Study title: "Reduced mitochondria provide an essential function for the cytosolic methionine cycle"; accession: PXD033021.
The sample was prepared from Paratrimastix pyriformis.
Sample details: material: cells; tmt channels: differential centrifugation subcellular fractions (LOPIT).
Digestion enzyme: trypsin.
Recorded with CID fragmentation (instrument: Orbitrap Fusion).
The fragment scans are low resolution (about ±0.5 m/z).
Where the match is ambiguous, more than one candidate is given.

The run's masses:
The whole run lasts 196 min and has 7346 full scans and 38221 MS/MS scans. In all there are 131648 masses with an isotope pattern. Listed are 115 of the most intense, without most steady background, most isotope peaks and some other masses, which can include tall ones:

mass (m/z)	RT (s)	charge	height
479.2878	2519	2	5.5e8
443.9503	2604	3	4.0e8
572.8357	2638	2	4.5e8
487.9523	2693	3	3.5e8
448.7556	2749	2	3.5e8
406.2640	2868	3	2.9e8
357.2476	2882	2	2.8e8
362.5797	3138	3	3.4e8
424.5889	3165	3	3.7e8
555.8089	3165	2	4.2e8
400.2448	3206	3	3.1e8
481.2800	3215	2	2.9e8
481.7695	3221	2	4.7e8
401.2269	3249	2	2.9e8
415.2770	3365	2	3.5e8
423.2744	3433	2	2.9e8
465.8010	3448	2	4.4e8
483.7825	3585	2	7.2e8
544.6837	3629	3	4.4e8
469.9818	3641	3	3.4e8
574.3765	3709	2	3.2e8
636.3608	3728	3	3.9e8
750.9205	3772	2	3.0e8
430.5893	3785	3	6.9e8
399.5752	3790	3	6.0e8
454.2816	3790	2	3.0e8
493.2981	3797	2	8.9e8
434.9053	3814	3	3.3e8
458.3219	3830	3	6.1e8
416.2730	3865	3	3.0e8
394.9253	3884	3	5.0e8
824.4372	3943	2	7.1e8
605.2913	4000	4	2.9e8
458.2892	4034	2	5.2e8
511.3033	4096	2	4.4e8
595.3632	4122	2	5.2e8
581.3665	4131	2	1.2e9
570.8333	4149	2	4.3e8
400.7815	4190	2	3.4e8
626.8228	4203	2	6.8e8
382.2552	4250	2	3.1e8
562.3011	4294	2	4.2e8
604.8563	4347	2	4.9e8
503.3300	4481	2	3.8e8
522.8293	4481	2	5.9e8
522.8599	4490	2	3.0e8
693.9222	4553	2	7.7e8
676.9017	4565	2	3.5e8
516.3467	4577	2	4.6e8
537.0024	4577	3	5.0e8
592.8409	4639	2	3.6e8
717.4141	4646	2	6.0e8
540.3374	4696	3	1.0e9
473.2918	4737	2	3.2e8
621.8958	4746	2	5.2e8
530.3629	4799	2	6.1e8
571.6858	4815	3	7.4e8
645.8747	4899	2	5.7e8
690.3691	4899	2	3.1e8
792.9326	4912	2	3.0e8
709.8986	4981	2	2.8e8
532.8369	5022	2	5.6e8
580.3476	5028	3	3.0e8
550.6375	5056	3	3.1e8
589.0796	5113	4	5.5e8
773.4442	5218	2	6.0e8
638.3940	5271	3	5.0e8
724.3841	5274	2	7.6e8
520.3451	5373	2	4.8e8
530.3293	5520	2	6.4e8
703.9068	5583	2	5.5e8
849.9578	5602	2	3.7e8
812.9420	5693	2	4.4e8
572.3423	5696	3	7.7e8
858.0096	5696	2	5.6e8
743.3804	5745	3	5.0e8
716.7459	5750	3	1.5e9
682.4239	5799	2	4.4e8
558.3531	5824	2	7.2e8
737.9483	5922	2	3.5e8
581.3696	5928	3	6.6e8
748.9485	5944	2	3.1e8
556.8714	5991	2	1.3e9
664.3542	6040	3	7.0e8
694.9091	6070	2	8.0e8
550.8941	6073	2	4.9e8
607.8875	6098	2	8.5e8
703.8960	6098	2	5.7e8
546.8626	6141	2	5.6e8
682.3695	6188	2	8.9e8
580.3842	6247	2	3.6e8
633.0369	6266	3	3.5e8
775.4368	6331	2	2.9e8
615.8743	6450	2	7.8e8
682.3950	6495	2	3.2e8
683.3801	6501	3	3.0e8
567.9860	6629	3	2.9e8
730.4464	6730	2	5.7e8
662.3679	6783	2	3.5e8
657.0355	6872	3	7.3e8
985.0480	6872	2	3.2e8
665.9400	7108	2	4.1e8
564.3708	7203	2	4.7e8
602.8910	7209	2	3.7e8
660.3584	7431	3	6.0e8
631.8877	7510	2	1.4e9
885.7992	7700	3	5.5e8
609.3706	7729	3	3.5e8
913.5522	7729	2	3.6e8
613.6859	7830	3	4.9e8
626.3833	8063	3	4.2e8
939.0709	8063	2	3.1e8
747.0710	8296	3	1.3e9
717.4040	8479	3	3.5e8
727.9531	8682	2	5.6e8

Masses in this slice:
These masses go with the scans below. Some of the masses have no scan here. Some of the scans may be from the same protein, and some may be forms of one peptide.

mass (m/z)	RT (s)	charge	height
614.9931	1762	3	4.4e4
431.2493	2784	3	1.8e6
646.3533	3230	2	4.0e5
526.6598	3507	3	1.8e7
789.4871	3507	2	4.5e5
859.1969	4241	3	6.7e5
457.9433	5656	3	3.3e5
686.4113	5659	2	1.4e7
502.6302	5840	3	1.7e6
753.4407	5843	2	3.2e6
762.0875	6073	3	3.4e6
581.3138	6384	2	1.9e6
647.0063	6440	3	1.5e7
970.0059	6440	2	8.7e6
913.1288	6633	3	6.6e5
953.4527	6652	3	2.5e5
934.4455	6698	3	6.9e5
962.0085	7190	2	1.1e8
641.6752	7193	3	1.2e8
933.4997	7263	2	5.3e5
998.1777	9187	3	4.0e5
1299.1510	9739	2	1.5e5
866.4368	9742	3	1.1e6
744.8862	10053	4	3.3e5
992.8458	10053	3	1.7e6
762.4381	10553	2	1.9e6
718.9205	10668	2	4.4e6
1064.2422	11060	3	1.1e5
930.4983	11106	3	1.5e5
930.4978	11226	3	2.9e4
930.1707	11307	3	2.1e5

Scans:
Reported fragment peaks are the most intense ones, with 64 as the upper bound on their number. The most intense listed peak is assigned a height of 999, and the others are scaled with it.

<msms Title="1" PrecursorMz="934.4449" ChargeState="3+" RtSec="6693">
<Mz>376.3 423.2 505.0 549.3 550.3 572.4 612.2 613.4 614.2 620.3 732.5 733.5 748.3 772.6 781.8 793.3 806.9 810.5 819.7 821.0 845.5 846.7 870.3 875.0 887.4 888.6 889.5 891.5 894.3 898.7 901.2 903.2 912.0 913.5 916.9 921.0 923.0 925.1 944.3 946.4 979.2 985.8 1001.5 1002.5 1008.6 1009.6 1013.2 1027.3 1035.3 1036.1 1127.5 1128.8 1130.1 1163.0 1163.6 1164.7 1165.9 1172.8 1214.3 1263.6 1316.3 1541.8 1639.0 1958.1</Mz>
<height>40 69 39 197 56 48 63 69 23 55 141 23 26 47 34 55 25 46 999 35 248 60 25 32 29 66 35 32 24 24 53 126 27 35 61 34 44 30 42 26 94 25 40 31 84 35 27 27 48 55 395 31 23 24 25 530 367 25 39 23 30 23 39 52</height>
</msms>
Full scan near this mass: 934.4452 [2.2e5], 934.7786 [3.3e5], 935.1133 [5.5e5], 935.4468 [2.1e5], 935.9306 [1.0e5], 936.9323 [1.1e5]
Top hit: [+229.1629]-YGYPAYGYPPQGSYYPQAPYGGR
Reliability: very likely
Protein: Glycine-rich RNA binding protein (PAPYR_9071, A0ABQ8U990)
What each peak is:
  549.3 y5
  620.3 y6
  748.3 y7
  845.5 y8
  1008.6 y9
  505.0 y9++
  819.7 y15++
  901.2 y16++
  613.4 b3
  1001.5 b7
  1164.7 b8
  772.6 b12++
  979.2 b15++
  1127.5 b18++
  810.5 y15-H2O++
  806.9 b13-H2O++
  888.6 b14-H2O++
  550.3 y5 isotope
  846.7 y8 isotope
  1002.5 b7 isotope
  1009.6 y9 isotope
  1165.9 b8 isotope

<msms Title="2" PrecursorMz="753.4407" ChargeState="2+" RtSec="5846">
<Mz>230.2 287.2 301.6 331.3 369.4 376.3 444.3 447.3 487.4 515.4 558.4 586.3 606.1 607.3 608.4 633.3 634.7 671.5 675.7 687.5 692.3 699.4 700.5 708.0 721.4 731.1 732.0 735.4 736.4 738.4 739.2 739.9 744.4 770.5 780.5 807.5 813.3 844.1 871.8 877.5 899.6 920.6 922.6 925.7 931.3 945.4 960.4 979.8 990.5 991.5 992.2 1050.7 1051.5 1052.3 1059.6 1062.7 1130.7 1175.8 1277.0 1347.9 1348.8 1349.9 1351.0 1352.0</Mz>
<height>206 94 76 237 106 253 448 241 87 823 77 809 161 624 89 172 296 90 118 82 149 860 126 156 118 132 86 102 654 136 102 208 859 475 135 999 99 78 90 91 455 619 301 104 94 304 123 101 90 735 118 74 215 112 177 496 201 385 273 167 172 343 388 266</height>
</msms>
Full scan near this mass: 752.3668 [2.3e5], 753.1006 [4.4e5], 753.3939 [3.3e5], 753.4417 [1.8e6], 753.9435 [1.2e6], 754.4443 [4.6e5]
Top hit: [+229.1629]-TLAALAEC[+57.0215]AK[+229.1629]
Reliability: near certain
Protein: Uncharacterized protein (PAPYR_671, A0ABQ8UVR6)
What each peak is:
  376.3 y1
  447.3 y2
  607.3 y3
  736.4 y4
  807.5 y5
  920.6 y6
  991.5 y7
  1062.7 y8
  1175.8 y9
  331.3 b1
  444.3 b2
  515.4 b3
  586.3 b4
  699.4 b5
  770.5 b6
  899.6 b7
  1059.6 b8
  1130.7 b9
  558.4 a4
  487.4 a3 or y7-H2O++
  744.4 parent-H2O++
  608.4 y3 isotope
  700.5 b5 isotope

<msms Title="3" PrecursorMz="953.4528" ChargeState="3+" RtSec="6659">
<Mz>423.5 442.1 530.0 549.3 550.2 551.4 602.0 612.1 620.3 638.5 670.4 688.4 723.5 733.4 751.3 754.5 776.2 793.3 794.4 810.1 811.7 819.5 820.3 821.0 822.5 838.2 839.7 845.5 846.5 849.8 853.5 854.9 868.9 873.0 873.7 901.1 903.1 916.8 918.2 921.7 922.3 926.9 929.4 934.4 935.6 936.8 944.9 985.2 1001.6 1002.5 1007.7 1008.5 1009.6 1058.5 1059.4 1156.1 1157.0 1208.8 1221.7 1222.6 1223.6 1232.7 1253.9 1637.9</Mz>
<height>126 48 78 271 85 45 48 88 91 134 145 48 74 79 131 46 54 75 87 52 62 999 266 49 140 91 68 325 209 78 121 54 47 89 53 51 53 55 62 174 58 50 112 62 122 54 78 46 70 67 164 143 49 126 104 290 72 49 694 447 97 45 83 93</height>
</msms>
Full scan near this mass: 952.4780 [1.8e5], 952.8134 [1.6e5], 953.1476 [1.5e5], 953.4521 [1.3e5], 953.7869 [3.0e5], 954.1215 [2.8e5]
Relative to scan 1, the neutral mass is about 57.02 Da heavier. The peaks in common include that scan's y5, y6, y8, y15++ and y16++. Shifted by that mass, divided by the ion's charge: that scan's b3 to 670.4 (b4 here), b7 to 1058.5 (b8 here), b8 to 1221.7 (b9 here), b15++ to 1007.7 (b16++ here).
Top hit: [+229.1629]-GYGYPAYGYPPQGSYYPQAPYGGR
Reliability: very likely
Protein: Glycine-rich RNA binding protein (PAPYR_9071, A0ABQ8U990)
What each peak is:
  549.3 y5
  620.3 y6
  845.5 y8
  423.5 y8++
  1637.9 y15
  819.5 y15++
  901.1 y16++
  929.4 y17++
  670.4 b4
  838.2 b6
  1001.6 b7
  1058.5 b8
  1221.7 b9
  1007.7 b16++
  550.2 y5 isotope
  846.5 y8 isotope
  1059.4 b8 isotope
  1222.6 b9 isotope

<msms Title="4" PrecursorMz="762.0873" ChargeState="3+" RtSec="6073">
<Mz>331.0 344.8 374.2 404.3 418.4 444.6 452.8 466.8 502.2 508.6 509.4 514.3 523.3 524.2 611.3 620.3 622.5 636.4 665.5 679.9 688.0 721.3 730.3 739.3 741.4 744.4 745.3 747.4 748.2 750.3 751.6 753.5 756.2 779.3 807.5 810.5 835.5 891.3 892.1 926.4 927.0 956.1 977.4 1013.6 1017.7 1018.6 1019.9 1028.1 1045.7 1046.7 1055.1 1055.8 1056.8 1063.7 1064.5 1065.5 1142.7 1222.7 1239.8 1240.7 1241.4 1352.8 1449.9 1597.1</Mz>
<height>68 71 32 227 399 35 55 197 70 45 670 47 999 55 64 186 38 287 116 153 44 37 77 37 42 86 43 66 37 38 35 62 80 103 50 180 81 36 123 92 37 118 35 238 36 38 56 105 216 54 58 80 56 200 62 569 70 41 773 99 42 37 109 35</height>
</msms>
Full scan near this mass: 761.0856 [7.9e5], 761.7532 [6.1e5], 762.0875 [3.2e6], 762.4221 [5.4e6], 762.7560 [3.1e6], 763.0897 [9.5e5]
Top hit: [+229.1629]-TK[+229.1629]FPLPESFNYQQAR
Reliability: near certain
Protein: Flap endonuclease 1 (PAPYR_312, A0ABQ8UVE1)
What each peak is:
  374.2 y3
  502.2 y4
  665.5 y5
  779.3 y6
  926.4 y7
  1013.6 y8
  1239.8 y10
  620.3 y10++
  1352.8 y11
  1449.9 y12
  344.8 b2++
  835.5 b3
  418.4 b3++
  466.8 b4++
  1045.7 b5
  523.3 b5++
  636.4 b7++
  679.9 b8++
  753.5 b9++
  810.5 b10++
  892.1 b11++
  956.1 b12++
  1055.8 b14++
  744.4 b9-H2O++
  807.5 a3
  1046.7 b5 isotope
  1240.7 y10 isotope

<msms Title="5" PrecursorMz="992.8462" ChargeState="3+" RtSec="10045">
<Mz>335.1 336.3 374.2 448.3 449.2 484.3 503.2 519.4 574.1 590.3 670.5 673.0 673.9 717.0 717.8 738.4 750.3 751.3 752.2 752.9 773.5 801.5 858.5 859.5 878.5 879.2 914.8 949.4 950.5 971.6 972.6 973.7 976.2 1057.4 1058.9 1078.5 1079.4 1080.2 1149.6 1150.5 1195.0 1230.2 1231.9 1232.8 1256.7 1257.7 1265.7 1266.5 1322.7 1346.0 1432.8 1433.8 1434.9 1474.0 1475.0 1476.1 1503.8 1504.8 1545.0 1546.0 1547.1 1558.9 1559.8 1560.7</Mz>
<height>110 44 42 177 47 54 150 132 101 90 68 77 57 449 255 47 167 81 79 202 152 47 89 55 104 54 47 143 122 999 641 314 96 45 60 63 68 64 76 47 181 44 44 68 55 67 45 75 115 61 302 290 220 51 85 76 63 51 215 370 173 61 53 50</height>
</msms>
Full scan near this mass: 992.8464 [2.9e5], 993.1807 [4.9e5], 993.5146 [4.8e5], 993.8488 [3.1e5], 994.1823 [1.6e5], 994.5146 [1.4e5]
Top hit: [+229.1629]-LLTLMGIPYIEAPGEAEAQC[+57.0215]AALC[+57.0215]R
Reliability: near certain
Protein: Flap endonuclease 1 (PAPYR_312, A0ABQ8UVE1)
What each peak is:
  335.1 y2
  448.3 y3
  519.4 y4
  590.3 y5
  750.3 y6
  878.5 y7
  949.4 y8
  1078.5 y9
  1149.6 y10
  1432.8 y13
  717.0 y13++
  1503.8 y14
  670.5 b4
  801.5 b5
  858.5 b6
  971.6 b7
  1231.9 b9
  1474.0 b11
  1545.0 b12
  914.8 b15++
  449.2 y3 isotope
  751.3 y6 isotope
  859.5 b6 isotope
  972.6 b7 isotope
  1150.5 y10 isotope
  1433.8 y13 isotope
  1504.8 y14 isotope

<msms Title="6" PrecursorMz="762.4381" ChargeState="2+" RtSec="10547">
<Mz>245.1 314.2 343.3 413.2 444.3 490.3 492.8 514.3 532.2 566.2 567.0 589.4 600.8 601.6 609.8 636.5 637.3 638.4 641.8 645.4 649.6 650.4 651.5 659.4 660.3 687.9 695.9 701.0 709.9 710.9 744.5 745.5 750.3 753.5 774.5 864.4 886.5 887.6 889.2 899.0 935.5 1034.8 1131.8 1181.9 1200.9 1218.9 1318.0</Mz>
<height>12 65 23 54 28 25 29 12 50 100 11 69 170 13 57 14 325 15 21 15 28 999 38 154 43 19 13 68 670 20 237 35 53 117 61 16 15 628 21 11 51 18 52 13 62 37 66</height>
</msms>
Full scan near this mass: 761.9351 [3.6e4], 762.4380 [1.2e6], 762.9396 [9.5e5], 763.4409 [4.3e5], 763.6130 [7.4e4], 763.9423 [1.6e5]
Top hit: [+229.1629]-LFVANLPFSVTS
Reliability: near certain
Protein: Glycine-rich RNA binding protein (PAPYR_9071, A0ABQ8U990)
What each peak is:
  637.3 y6
  750.3 y7
  935.5 y9
  343.3 b1
  490.3 b2
  589.4 b3
  774.5 b5
  887.6 b6
  1131.8 b8
  1218.9 b9
  1318.0 b10
  1200.9 b9-H2O
  753.5 parent-H2O++
  638.4 y6 isotope

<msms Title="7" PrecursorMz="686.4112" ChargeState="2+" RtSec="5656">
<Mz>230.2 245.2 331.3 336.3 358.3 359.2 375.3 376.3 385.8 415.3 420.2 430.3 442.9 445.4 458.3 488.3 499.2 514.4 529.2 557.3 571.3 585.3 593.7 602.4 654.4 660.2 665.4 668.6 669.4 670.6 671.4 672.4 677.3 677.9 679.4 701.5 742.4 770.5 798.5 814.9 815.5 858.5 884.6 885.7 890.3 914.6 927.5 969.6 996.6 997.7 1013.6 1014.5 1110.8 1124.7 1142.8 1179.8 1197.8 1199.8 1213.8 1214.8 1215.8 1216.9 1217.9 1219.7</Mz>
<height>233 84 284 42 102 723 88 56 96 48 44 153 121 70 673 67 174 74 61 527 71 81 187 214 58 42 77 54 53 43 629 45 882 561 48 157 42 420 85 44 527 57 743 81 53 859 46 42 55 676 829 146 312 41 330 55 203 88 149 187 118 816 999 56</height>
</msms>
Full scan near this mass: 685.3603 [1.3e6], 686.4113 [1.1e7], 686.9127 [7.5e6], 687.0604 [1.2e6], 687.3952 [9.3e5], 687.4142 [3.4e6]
Top hit: [+229.1629]-EVVNVNIISR
Reliability: near certain
Protein: Glycine-rich RNA binding protein (PAPYR_9071, A0ABQ8U990)
What each peak is:
  375.3 y3
  488.3 y4
  602.4 y5
  701.5 y6
  815.5 y7
  914.6 y8
  1013.6 y9
  359.2 b1
  458.3 b2
  557.3 b3
  671.4 b4
  770.5 b5
  884.6 b6
  997.7 b7
  1110.8 b8
  1197.8 b9
  245.2 y2-NH3
  358.3 y3-NH3
  585.3 y5-NH3
  798.5 y7-NH3
  996.6 y9-NH3
  654.4 b4-NH3
  1179.8 b9-H2O
  331.3 a1
  430.3 a2
  742.4 a5
  969.6 a7
  677.3 parent-H2O++
  672.4 b4 isotope
  885.7 b6 isotope
  1014.5 y9 isotope

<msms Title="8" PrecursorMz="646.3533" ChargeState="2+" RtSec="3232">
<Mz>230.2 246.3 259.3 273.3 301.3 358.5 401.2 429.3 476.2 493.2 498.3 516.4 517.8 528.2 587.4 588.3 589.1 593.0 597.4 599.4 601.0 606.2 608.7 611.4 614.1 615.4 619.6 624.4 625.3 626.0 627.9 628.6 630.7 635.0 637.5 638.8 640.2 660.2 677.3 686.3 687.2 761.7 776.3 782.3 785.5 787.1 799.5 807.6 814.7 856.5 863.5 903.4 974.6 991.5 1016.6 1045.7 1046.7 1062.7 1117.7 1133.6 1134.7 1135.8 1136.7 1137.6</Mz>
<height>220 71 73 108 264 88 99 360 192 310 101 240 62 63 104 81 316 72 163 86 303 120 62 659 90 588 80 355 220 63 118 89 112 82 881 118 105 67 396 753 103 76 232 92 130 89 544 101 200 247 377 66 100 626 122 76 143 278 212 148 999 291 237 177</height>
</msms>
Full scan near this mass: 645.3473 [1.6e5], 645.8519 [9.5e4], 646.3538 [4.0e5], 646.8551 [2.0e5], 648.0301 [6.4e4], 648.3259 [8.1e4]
Top hit: [+229.1629]-AQSVAIGC[+57.0215]TR
Reliability: near certain
Protein: Kinesin family member 7 (PAPYR_1906, A0ABQ8UW36)
What each peak is:
  493.2 y4
  606.2 y5
  677.3 y6
  776.3 y7
  863.5 y8
  991.5 y9
  301.3 b1
  429.3 b2
  516.4 b3
  615.4 b4
  686.3 b5
  799.5 b6
  856.5 b7
  1016.6 b8
  1117.7 b9
  259.3 y2-NH3
  476.2 y4-NH3
  660.2 y6-NH3
  974.6 y9-NH3
  498.3 b3-H2O
  597.4 b4-H2O
  273.3 a1
  401.2 a2
  587.4 a4
  637.5 parent-H2O++
  687.2 b5 isotope

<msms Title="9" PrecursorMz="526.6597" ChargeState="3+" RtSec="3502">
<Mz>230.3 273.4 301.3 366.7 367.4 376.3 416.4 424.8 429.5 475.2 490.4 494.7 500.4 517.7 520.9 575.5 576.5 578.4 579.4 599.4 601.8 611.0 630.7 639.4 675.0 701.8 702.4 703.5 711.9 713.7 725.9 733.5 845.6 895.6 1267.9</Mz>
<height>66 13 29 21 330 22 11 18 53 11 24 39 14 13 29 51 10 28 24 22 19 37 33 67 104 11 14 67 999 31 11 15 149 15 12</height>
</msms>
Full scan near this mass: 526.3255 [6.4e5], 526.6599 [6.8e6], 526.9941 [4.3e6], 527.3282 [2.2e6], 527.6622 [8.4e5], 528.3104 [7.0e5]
Top hit: [+229.1629]-AQVAMDK[+229.1629]K[+229.1629]
Reliability: near certain
Protein: Glycine-rich RNA binding protein (PAPYR_9071, A0ABQ8U990)
What each peak is:
  376.3 y1
  367.4 y2++
  490.4 y4++
  575.5 y6++
  639.4 y7++
  301.3 b1
  429.5 b2
  599.4 b4
  845.6 b6
  520.9 parent-H2O+++

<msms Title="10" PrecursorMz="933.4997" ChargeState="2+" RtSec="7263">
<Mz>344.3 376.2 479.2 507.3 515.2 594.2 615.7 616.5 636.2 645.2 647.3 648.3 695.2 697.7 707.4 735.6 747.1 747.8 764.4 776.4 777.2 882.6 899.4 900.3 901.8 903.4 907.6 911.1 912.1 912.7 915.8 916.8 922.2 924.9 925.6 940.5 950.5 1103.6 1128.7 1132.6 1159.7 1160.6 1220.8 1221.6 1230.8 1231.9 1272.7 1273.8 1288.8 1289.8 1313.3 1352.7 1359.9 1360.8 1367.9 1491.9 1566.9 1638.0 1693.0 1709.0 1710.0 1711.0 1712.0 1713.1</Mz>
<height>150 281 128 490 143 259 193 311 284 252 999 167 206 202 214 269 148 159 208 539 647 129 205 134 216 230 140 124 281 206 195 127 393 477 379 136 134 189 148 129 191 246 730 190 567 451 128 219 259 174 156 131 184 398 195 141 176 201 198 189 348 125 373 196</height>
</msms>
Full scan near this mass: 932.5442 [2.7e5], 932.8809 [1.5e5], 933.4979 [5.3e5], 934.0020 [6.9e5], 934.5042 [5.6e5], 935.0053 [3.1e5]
Top hit: [+229.1629]-NYSLGYGFVEMK[+229.1629]
Reliability: near certain
Protein: Glycine-rich RNA binding protein (PAPYR_9071, A0ABQ8U990)
What each peak is:
  376.2 y1
  636.2 y3
  1159.7 y8
  1272.7 y9
  344.3 b1
  594.2 b3
  707.4 b4
  764.4 b5
  479.2 a2
  507.3 y2 or b2
  924.9 parent-H2O++

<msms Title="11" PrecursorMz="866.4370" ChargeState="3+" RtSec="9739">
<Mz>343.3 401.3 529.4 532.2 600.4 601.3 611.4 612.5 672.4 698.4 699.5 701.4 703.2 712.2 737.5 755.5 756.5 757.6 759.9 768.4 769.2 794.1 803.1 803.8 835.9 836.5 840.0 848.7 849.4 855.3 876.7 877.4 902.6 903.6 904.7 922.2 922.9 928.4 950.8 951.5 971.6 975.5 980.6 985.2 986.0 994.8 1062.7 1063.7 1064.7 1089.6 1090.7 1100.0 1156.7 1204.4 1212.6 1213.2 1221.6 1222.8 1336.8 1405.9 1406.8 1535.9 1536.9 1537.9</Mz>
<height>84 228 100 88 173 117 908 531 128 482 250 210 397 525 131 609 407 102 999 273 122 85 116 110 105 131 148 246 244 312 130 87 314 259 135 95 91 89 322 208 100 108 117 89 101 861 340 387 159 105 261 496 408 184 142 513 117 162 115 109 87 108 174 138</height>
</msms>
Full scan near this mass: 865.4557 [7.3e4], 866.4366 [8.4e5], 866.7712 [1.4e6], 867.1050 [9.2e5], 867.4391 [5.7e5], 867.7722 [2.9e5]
Top hit: [+229.1629]-IWATGSEDMDSLC[+57.0215]FGSPILLR
Reliability: near certain
Protein: Flap endonuclease 1 (PAPYR_312, A0ABQ8UVE1)
What each peak is:
  401.3 y3
  611.4 y5
  698.4 y6
  755.5 y7
  902.6 y8
  1062.7 y9
  877.4 y15++
  343.3 b1
  529.4 b2
  600.4 b3
  701.4 b4
  1089.6 b8
  712.2 b11++
  1535.9 b12
  768.4 b12++
  848.7 b13++
  922.2 b14++
  950.8 b15++
  1212.6 b20++
  737.5 y7-H2O
  985.2 b16-H2O++
  699.5 y6 isotope

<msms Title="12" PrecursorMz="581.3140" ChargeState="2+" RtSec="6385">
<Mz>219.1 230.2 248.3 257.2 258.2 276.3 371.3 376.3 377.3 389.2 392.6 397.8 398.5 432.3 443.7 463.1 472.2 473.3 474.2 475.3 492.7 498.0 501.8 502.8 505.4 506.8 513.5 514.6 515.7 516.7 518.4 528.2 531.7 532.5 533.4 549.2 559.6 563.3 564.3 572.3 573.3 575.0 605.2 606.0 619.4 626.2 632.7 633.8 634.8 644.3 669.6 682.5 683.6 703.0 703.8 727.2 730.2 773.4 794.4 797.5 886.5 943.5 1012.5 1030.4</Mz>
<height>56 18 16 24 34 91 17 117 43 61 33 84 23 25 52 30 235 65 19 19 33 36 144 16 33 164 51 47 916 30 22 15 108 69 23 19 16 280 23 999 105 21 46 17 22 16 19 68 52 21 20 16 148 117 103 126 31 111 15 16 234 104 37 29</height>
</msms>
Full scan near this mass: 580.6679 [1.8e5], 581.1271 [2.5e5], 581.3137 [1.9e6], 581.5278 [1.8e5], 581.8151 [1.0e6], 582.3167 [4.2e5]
Top hit: [+229.1629]-TTPDELGSL
Reliability: near certain
Protein: Glycine-rich RNA binding protein (PAPYR_9071, A0ABQ8U990)
What each peak is:
  219.1 y2
  276.3 y3
  389.2 y4
  518.4 y5
  432.3 b2
  644.3 b4
  773.4 b5
  886.5 b6
  943.5 b7
  1030.4 b8
  258.2 y3-H2O
  371.3 y4-H2O
  1012.5 b8-H2O
  572.3 parent-H2O++

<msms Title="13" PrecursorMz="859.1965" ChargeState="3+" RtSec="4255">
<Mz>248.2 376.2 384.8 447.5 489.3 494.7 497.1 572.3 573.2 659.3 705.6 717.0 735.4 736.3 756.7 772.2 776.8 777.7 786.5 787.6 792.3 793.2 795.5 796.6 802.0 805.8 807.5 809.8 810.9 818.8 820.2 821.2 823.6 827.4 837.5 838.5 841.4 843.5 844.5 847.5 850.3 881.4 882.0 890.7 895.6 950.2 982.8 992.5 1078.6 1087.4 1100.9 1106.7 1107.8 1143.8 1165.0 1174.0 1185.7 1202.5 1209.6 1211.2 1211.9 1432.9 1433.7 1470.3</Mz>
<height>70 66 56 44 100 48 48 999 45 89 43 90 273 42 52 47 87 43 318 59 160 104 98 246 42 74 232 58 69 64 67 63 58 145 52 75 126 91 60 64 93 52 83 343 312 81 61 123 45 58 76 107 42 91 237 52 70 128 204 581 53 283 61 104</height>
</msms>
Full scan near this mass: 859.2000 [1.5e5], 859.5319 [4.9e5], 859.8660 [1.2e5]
Top hit: none found

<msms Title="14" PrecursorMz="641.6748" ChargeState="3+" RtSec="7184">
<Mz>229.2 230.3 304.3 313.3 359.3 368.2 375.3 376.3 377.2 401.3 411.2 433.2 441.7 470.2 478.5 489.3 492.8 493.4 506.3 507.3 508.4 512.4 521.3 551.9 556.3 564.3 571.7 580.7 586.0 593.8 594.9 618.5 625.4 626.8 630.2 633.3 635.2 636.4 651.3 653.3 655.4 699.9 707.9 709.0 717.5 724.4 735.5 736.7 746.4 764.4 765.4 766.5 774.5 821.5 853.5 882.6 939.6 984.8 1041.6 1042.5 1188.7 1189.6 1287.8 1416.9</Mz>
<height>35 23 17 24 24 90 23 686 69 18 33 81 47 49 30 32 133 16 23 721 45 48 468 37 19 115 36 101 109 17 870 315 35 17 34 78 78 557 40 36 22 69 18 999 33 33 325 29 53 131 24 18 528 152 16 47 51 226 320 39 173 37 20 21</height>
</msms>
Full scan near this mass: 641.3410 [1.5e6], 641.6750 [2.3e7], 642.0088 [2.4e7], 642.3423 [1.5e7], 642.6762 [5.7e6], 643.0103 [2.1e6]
Compared with scan 10, this peptide measures about 57.02 Da heavier. Shared peaks include scan 10's y1 and y3. Shifted by that mass: that scan's b1 to 401.3 (b2 here), b3 to 651.3 (b4 here), b4 to 764.4 (b5 here), b5 to 821.5 (b6 here).
Top hit: [+229.1629]-GNYSLGYGFVEMK[+229.1629]
Reliability: near certain
Protein: Glycine-rich RNA binding protein (PAPYR_9071, A0ABQ8U990)
What each peak is:
  376.3 y1
  507.3 y2
  636.4 y3
  735.5 y4
  368.2 y4++
  882.6 y5
  441.7 y5++
  939.6 y6
  551.9 y7++
  580.7 y8++
  401.3 b2
  564.3 b3
  651.3 b4
  764.4 b5
  821.5 b6
  411.2 b6++
  492.8 b7++
  1041.6 b8
  521.3 b8++
  1188.7 b9
  594.9 b9++
  1287.8 b10
  1416.9 b11
  709.0 b11++
  774.5 b12++
  359.3 y1-NH3
  489.3 y2-H2O
  717.5 y4-H2O
  633.3 b4-H2O
  746.4 b5-H2O
  512.4 b8-H2O++
  586.0 b9-H2O++
  699.9 b11-H2O++
  377.2 y1 isotope
  508.4 y2 isotope
  1042.5 b8 isotope
  1189.6 b9 isotope

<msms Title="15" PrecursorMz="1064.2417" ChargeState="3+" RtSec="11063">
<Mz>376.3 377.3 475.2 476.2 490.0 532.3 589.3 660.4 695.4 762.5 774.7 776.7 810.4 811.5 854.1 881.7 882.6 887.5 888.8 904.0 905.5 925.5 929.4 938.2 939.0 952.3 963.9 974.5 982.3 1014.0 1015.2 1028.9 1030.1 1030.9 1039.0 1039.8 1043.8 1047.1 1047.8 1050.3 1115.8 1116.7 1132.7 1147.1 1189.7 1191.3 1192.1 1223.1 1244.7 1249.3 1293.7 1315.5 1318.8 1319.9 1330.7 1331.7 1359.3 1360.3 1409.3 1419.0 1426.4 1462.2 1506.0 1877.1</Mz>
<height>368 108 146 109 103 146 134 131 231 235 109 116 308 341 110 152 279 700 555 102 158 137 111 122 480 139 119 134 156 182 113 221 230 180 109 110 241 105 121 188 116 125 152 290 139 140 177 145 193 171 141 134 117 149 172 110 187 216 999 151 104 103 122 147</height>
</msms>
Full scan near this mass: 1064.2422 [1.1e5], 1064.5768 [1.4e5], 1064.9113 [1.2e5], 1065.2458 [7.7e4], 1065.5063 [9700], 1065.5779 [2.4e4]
Top hit: [+229.1629]-LFVAN[+0.9840]LPFSVTSEQLAQSFADYGVK[+229.1629]
Reliability: toss-up
Alternative assignments: [+229.1629]-LFVANLPFSVTSEQ[+0.9840]LAQSFADYGVK[+229.1629] (long shot)
The site of the modification is ambiguous.
Protein: Glycine-rich RNA binding protein (PAPYR_9071, A0ABQ8U990), if the peptide is right
What each peak is (first sequence):
  376.3 y1
  475.2 y2
  532.3 y3
  695.4 y4
  810.4 y5
  881.7 y6
  1030.1 y17++
  589.3 b3
  660.4 b4
  888.8 b6
  1132.7 b8
  1318.8 b10
  882.6 b14++
  1877.1 b15
  939.0 b15++
  974.5 b16++
  1039.0 b17++
  1191.3 b20++
  1330.7 b22++
  1115.8 y8 or b8-NH3
  377.3 y1 isotope

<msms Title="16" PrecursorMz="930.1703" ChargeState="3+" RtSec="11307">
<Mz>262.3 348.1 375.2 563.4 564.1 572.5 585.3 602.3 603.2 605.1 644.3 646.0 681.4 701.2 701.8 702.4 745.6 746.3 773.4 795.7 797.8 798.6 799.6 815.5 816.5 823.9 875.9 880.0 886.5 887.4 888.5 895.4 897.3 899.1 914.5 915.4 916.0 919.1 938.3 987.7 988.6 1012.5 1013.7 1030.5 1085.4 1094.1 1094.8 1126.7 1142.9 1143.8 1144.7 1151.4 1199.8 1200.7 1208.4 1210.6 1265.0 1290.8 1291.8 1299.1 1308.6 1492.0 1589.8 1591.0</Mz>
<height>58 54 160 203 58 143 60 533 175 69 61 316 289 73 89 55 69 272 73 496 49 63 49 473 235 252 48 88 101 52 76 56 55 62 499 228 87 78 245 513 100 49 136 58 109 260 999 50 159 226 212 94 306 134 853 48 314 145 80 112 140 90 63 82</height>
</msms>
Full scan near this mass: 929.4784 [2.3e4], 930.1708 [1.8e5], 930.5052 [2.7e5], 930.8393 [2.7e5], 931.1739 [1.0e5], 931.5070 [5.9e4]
Against scan 7, the neutral mass is about 1416.68 Da heavier. Recurring here: scan 7's y3, y5, y7, y8 and y9.
Top hit: [+229.1629]-TTPDELGSLFAEVGEVVNVNIISR
Reliability: near certain
Protein: Glycine-rich RNA binding protein (PAPYR_9071, A0ABQ8U990)
What each peak is:
  262.3 y2
  375.2 y3
  602.3 y5
  815.5 y7
  914.5 y8
  1013.7 y9
  1142.9 y10
  1199.8 y11
  880.0 y16++
  644.3 b4
  773.4 b5
  886.5 b6
  1030.5 b8
  1143.8 b9
  1290.8 b10
  646.0 b10++
  681.4 b11++
  746.3 b12++
  1589.8 b13
  795.7 b13++
  888.5 b15++
  938.3 b16++
  987.7 b17++
  1094.1 b19++
  1151.4 b20++
  585.3 y5-NH3
  798.6 y7-NH3
  1012.5 b8-H2O
  1085.4 b19-H2O++
  823.9 y15++ or b14++
  603.2 y5 isotope
  816.5 y7 isotope
  887.4 b6 isotope
  915.4 y8 isotope
  1200.7 y11 isotope
  1291.8 b10 isotope

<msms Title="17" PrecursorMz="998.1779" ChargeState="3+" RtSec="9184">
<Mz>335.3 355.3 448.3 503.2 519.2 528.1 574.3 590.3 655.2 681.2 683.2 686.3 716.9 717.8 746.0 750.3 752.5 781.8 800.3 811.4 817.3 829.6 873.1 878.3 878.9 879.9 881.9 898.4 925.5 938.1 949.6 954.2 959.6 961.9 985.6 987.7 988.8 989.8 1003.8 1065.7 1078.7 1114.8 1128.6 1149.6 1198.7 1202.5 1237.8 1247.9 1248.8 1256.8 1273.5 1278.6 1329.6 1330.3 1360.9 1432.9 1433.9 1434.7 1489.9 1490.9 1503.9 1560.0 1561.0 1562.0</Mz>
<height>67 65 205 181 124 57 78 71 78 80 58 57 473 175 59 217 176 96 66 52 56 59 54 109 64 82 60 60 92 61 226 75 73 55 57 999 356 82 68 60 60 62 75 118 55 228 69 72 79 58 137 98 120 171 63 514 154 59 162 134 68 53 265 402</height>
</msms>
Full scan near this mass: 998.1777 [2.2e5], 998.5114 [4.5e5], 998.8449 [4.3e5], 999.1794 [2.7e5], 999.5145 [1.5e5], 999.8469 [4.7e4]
Against scan 5, this peptide measures about 16.00 Da heavier. Shared peaks include scan 5's y6, y7, y8, y9, y10, y13, y13++ and y14. Moved by the same mass: scan 5's b7 to 987.7, b9 to 1247.9, b11 to 1489.9, b12 to 1561.0.
Top hit: [+229.1629]-LLTLM[+15.9949]GIPYIEAPGEAEAQC[+57.0215]AALC[+57.0215]R
Reliability: near certain
Protein: Flap endonuclease 1 (PAPYR_312, A0ABQ8UVE1)
What each peak is:
  335.3 y2
  448.3 y3
  519.2 y4
  590.3 y5
  750.3 y6
  878.3 y7
  949.6 y8
  1078.7 y9
  1149.6 y10
  1278.6 y11
  1432.9 y13
  716.9 y13++
  1503.9 y14
  752.5 y14++
  1003.8 y18++
  987.7 b7
  1247.9 b9
  1360.9 b10
  1489.9 b11
  1561.0 b12
  829.6 b13++
  1202.5 b20++
  1237.8 b21++
  1273.5 b22++
  1329.6 b23++
  988.8 b7 isotope
  1433.9 y13 isotope
  1490.9 b11 isotope

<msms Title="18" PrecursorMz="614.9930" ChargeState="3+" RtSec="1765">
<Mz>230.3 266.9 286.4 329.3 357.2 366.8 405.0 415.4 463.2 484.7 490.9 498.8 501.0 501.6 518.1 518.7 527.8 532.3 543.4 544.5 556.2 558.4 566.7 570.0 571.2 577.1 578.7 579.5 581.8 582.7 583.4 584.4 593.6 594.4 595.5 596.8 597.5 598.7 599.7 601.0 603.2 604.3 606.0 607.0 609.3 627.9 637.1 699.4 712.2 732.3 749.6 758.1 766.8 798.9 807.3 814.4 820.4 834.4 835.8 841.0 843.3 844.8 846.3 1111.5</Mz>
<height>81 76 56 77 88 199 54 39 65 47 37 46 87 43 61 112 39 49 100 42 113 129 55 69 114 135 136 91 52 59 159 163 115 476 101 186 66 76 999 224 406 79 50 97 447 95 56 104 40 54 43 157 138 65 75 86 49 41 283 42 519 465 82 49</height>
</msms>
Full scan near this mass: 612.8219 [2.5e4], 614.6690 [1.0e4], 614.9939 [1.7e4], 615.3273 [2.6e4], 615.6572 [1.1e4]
Top hit: [+229.1629]-VNQQHC[+57.0215]DEAK[+229.1629]R
Reliability: toss-up
Protein: Flap endonuclease 1 (PAPYR_312, A0ABQ8UVE1), if the peptide is right
What each peak is:
  532.3 y2
  603.2 y3
  732.3 y4
  366.8 y4++
  637.1 y8++
  758.1 y10++
  329.3 b1
  571.2 b3
  699.4 b4
  498.8 b6++
  1111.5 b7
  556.2 b7++
  627.9 y8-H2O++
  609.3 parent-H2O+++
  604.3 y3 isotope

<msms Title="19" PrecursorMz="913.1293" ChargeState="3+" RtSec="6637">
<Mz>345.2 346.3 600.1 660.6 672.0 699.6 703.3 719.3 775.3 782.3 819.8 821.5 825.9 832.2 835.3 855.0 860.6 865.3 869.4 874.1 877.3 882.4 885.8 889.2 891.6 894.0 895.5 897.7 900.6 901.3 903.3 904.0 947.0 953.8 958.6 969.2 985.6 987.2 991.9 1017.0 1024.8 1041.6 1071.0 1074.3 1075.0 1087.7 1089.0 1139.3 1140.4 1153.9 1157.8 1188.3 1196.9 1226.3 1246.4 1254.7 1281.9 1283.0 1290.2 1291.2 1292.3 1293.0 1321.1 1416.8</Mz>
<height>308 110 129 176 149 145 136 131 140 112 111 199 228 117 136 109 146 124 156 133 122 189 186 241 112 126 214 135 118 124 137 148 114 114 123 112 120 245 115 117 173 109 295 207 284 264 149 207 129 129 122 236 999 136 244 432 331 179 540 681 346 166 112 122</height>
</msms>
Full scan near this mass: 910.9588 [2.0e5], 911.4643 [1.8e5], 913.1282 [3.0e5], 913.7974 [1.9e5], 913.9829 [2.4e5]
Top hit: [+229.1629]-GNYSLGYGFVEMK[+229.1629]NEEDVAR via the M+1 peak
Reliability: near certain
Protein: Glycine-rich RNA binding protein (PAPYR_9071, A0ABQ8U990)
What each peak is:
  345.2 y3
  832.2 y7
  775.3 y11++
  877.3 y13++
  958.6 y14++
  987.2 y15++
  821.5 b6
  1041.6 b8
  1416.8 b11
  1075.0 b15++
  1139.3 b16++
  1196.9 b17++
  1246.4 b18++
  1281.9 b19++

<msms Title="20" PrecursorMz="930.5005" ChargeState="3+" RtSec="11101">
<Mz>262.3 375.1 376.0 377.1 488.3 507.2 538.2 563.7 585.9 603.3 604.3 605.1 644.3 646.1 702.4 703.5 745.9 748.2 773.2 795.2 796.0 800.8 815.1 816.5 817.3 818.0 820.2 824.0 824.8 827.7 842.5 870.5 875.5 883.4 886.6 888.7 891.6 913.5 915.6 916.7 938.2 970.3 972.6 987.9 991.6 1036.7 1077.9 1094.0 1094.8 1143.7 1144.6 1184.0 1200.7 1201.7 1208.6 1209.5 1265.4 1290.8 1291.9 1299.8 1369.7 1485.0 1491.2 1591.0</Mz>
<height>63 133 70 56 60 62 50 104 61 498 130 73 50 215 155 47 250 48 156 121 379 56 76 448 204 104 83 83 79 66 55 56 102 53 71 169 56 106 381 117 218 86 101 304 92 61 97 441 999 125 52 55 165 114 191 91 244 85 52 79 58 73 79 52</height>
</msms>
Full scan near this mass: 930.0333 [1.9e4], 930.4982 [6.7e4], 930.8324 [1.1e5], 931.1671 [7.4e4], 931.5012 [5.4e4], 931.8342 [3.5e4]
Compared with scan 16, the neutral mass is about 0.99 Da heavier. The peaks in common include scan 16's b10++, b12++, b13++, b15++, b16++, b17++, b19++ and y3.
Top hit: [+229.1629]-TTPDELGSLFAEVGEVVNVN[+0.9840]IISR
Reliability: very likely
Protein: Glycine-rich RNA binding protein (PAPYR_9071, A0ABQ8U990)
What each peak is:
  375.1 y3
  488.3 y4
  603.3 y5
  702.4 y6
  816.5 y7
  915.6 y8
  1200.7 y11
  1299.8 y12
  644.3 b4
  886.6 b6
  646.1 b10++
  745.9 b12++
  795.2 b13++
  888.7 b15++
  938.2 b16++
  987.9 b17++
  1094.0 b19++
  1208.6 b21++
  824.0 y15++ or b14++
  1143.7 y10 or b9
  604.3 y5 isotope
  703.5 y6 isotope
  916.7 y8 isotope
  1201.7 y11 isotope

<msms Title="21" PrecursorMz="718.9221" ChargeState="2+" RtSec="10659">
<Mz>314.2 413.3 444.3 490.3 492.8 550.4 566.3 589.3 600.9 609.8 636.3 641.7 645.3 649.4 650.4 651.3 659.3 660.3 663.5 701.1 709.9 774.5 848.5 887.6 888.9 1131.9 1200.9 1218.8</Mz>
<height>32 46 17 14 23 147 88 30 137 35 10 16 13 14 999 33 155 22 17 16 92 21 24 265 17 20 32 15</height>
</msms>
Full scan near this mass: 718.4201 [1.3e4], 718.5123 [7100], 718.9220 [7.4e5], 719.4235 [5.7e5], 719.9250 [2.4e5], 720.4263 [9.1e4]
Compared with scan 6, the neutral mass is about 87.03 Da lighter. Shared peaks include scan 6's b3, b5, b6, b8 and b9. Moved by the same mass: scan 6's y6 to 550.4 (y5 here), y9 to 848.5 (y8 here).
Top hit: [+229.1629]-LFVANLPFSVT
Reliability: near certain
Protein: Glycine-rich RNA binding protein (PAPYR_9071, A0ABQ8U990)
What each peak is:
  550.4 y5
  848.5 y8
  589.3 b3
  774.5 b5
  887.6 b6
  1131.9 b8
  1218.8 b9
  645.3 y6-H2O
  1200.9 b9-H2O
  709.9 parent-H2O++

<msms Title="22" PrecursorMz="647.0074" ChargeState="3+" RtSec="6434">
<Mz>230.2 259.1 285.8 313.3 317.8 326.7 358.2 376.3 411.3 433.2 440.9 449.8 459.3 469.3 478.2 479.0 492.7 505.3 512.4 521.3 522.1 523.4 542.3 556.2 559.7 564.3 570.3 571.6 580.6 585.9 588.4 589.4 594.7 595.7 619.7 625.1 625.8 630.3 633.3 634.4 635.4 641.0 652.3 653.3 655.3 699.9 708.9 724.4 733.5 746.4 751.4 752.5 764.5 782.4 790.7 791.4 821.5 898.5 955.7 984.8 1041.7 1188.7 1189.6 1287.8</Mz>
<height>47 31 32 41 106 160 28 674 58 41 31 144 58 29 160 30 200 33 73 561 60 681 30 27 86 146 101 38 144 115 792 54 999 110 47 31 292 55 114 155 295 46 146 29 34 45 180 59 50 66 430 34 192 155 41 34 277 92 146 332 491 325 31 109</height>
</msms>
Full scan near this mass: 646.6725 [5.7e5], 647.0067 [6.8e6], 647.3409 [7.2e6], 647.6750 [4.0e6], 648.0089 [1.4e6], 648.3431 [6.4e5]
Against scan 14, the neutral mass is about 16.00 Da heavier. The peaks in common include scan 14's b7++, b8, b8++, b9, b9++, b10, b11++ and y1. Moved by the same mass, divided by the ion's charge: that scan's b12++ to 782.4, y2 to 523.4, y3 to 652.3, y4 to 751.4, y5 to 898.5.
Top hit: [+229.1629]-GNYSLGYGFVEM[+15.9949]K[+229.1629]
Reliability: near certain
Protein: Glycine-rich RNA binding protein (PAPYR_9071, A0ABQ8U990)
What each peak is:
  376.3 y1
  523.4 y2
  652.3 y3
  751.4 y4
  898.5 y5
  449.8 y5++
  955.7 y6
  478.2 y6++
  559.7 y7++
  588.4 y8++
  564.3 b3
  764.5 b5
  821.5 b6
  411.3 b6++
  492.7 b7++
  1041.7 b8
  521.3 b8++
  1188.7 b9
  594.7 b9++
  1287.8 b10
  708.9 b11++
  782.4 b12++
  358.2 y1-H2O
  505.3 y2-H2O
  733.5 y4-H2O
  469.3 y6-H2O++
  633.3 b4-H2O
  746.4 b5-H2O
  512.4 b8-H2O++
  585.9 b9-H2O++
  699.9 b11-H2O++
  259.1 a1
  634.4 b4-NH3 or y3-H2O
  635.4 b10-H2O++ or y3-NH3
  653.3 y3 isotope
  752.5 y4 isotope
  1189.6 b9 isotope

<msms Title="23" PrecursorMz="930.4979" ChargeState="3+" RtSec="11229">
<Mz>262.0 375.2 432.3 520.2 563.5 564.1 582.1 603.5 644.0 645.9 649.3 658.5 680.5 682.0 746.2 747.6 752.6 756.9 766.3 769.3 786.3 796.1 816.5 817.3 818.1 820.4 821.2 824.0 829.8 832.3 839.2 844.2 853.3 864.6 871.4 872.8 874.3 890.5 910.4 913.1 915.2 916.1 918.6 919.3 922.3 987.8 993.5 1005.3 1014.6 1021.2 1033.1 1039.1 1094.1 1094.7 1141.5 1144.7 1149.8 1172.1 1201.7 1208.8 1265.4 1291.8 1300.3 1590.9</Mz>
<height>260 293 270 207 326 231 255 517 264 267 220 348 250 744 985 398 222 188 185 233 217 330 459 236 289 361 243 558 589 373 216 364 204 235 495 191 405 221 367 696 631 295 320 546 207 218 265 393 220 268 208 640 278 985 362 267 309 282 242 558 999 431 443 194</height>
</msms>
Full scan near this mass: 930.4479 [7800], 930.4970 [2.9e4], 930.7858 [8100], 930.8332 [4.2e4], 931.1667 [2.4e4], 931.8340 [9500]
The same precursor as scan 20, but 2 min later. The peaks in common include scan 20's b10++, b12++, b17++, b19++, y3, y5 and y7.
Top hit: [+229.1629]-TTPDELGSLFAEVGEVVNVN[+0.9840]IISR
Reliability: likely
Alternative assignments: [+229.1629]-TTPDELGSLFAEVGEVVN[+0.9840]VNIISR (long shot)
The site of the modification is ambiguous.
Protein: Glycine-rich RNA binding protein (PAPYR_9071, A0ABQ8U990)
What each peak is (first sequence):
  262.0 y2
  375.2 y3
  603.5 y5
  816.5 y7
  1014.6 y9
  432.3 b2
  645.9 b10++
  746.2 b12++
  987.8 b17++
  1094.1 b19++
  824.0 y15++ or b14++

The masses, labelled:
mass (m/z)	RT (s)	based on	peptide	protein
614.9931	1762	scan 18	[+229.1629]-VNQQHC[+57.0215]DEAK[+229.1629]R (uncertain)	Flap endonuclease 1 (A0ABQ8UVE1), if the peptide is right
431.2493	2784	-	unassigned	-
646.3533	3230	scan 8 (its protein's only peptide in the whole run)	[+229.1629]-AQSVAIGC[+57.0215]TR	Kinesin family member 7 (A0ABQ8UW36) (rests on one peptide)
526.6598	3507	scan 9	[+229.1629]-AQVAMDK[+229.1629]K[+229.1629]	Glycine-rich RNA binding protein (A0ABQ8U990)
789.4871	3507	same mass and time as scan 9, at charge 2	[+229.1629]-AQVAMDK[+229.1629]K[+229.1629]	Glycine-rich RNA binding protein (A0ABQ8U990)
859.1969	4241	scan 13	unassigned	-
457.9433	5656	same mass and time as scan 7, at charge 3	[+229.1629]-EVVNVNIISR	Glycine-rich RNA binding protein (A0ABQ8U990)
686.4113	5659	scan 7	[+229.1629]-EVVNVNIISR	Glycine-rich RNA binding protein (A0ABQ8U990)
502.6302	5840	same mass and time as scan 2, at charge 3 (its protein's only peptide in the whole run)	[+229.1629]-TLAALAEC[+57.0215]AK[+229.1629]	Uncharacterized protein (A0ABQ8UVR6) (rests on one peptide)
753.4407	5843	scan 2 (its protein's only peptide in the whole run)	[+229.1629]-TLAALAEC[+57.0215]AK[+229.1629]	Uncharacterized protein (A0ABQ8UVR6) (rests on one peptide)
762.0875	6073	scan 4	[+229.1629]-TK[+229.1629]FPLPESFNYQQAR	Flap endonuclease 1 (A0ABQ8UVE1)
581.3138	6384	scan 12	[+229.1629]-TTPDELGSL	Glycine-rich RNA binding protein (A0ABQ8U990)
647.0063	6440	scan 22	[+229.1629]-GNYSLGYGFVEM[+15.9949]K[+229.1629]	Glycine-rich RNA binding protein (A0ABQ8U990)
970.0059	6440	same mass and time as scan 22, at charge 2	[+229.1629]-GNYSLGYGFVEM[+15.9949]K[+229.1629]	Glycine-rich RNA binding protein (A0ABQ8U990)
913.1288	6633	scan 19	[+229.1629]-GNYSLGYGFVEMK[+229.1629]NEEDVAR via the M+1 peak	Glycine-rich RNA binding protein (A0ABQ8U990)
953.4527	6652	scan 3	[+229.1629]-GYGYPAYGYPPQGSYYPQAPYGGR	Glycine-rich RNA binding protein (A0ABQ8U990)
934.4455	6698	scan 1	[+229.1629]-YGYPAYGYPPQGSYYPQAPYGGR	Glycine-rich RNA binding protein (A0ABQ8U990)
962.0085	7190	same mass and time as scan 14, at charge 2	[+229.1629]-GNYSLGYGFVEMK[+229.1629]	Glycine-rich RNA binding protein (A0ABQ8U990)
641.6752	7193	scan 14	[+229.1629]-GNYSLGYGFVEMK[+229.1629]	Glycine-rich RNA binding protein (A0ABQ8U990)
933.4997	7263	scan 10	[+229.1629]-NYSLGYGFVEMK[+229.1629]	Glycine-rich RNA binding protein (A0ABQ8U990)
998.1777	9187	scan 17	[+229.1629]-LLTLM[+15.9949]GIPYIEAPGEAEAQC[+57.0215]AALC[+57.0215]R	Flap endonuclease 1 (A0ABQ8UVE1)
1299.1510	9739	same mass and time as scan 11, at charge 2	[+229.1629]-IWATGSEDMDSLC[+57.0215]FGSPILLR	Flap endonuclease 1 (A0ABQ8UVE1)
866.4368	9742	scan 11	[+229.1629]-IWATGSEDMDSLC[+57.0215]FGSPILLR	Flap endonuclease 1 (A0ABQ8UVE1)
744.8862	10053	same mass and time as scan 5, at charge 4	[+229.1629]-LLTLMGIPYIEAPGEAEAQC[+57.0215]AALC[+57.0215]R	Flap endonuclease 1 (A0ABQ8UVE1)
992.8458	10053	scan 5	[+229.1629]-LLTLMGIPYIEAPGEAEAQC[+57.0215]AALC[+57.0215]R	Flap endonuclease 1 (A0ABQ8UVE1)
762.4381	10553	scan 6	[+229.1629]-LFVANLPFSVTS	Glycine-rich RNA binding protein (A0ABQ8U990)
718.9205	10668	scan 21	[+229.1629]-LFVANLPFSVT	Glycine-rich RNA binding protein (A0ABQ8U990)
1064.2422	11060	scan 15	[+229.1629]-LFVAN[+0.9840]LPFSVTSEQLAQSFADYGVK[+229.1629] (only a guess)	Glycine-rich RNA binding protein (A0ABQ8U990), if the peptide is right
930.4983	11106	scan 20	[+229.1629]-TTPDELGSLFAEVGEVVNVN[+0.9840]IISR	Glycine-rich RNA binding protein (A0ABQ8U990)
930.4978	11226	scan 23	[+229.1629]-TTPDELGSLFAEVGEVVNVN[+0.9840]IISR (site uncertain)	Glycine-rich RNA binding protein (A0ABQ8U990)
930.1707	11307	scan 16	[+229.1629]-TTPDELGSLFAEVGEVVNVNIISR	Glycine-rich RNA binding protein (A0ABQ8U990)

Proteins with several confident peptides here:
- Scans 1, 3, 6, 7, 9, 10, 12, 14, 16, 19, 20, 21, 22 and 23: 11 peptides of Glycine-rich RNA binding protein (PAPYR_9071, A0ABQ8U990). These scans cover residues 297-348, 404-427 and 452-463 of its 547 residues. Scan 15 may belong here too.
- Scans 4, 5, 11 and 17: 3 peptides of Flap endonuclease 1 (PAPYR_312, A0ABQ8UVE1). These scans cover residues 144-168, 172-192 and 266-280 of its 416 residues. Scan 18 may belong here too.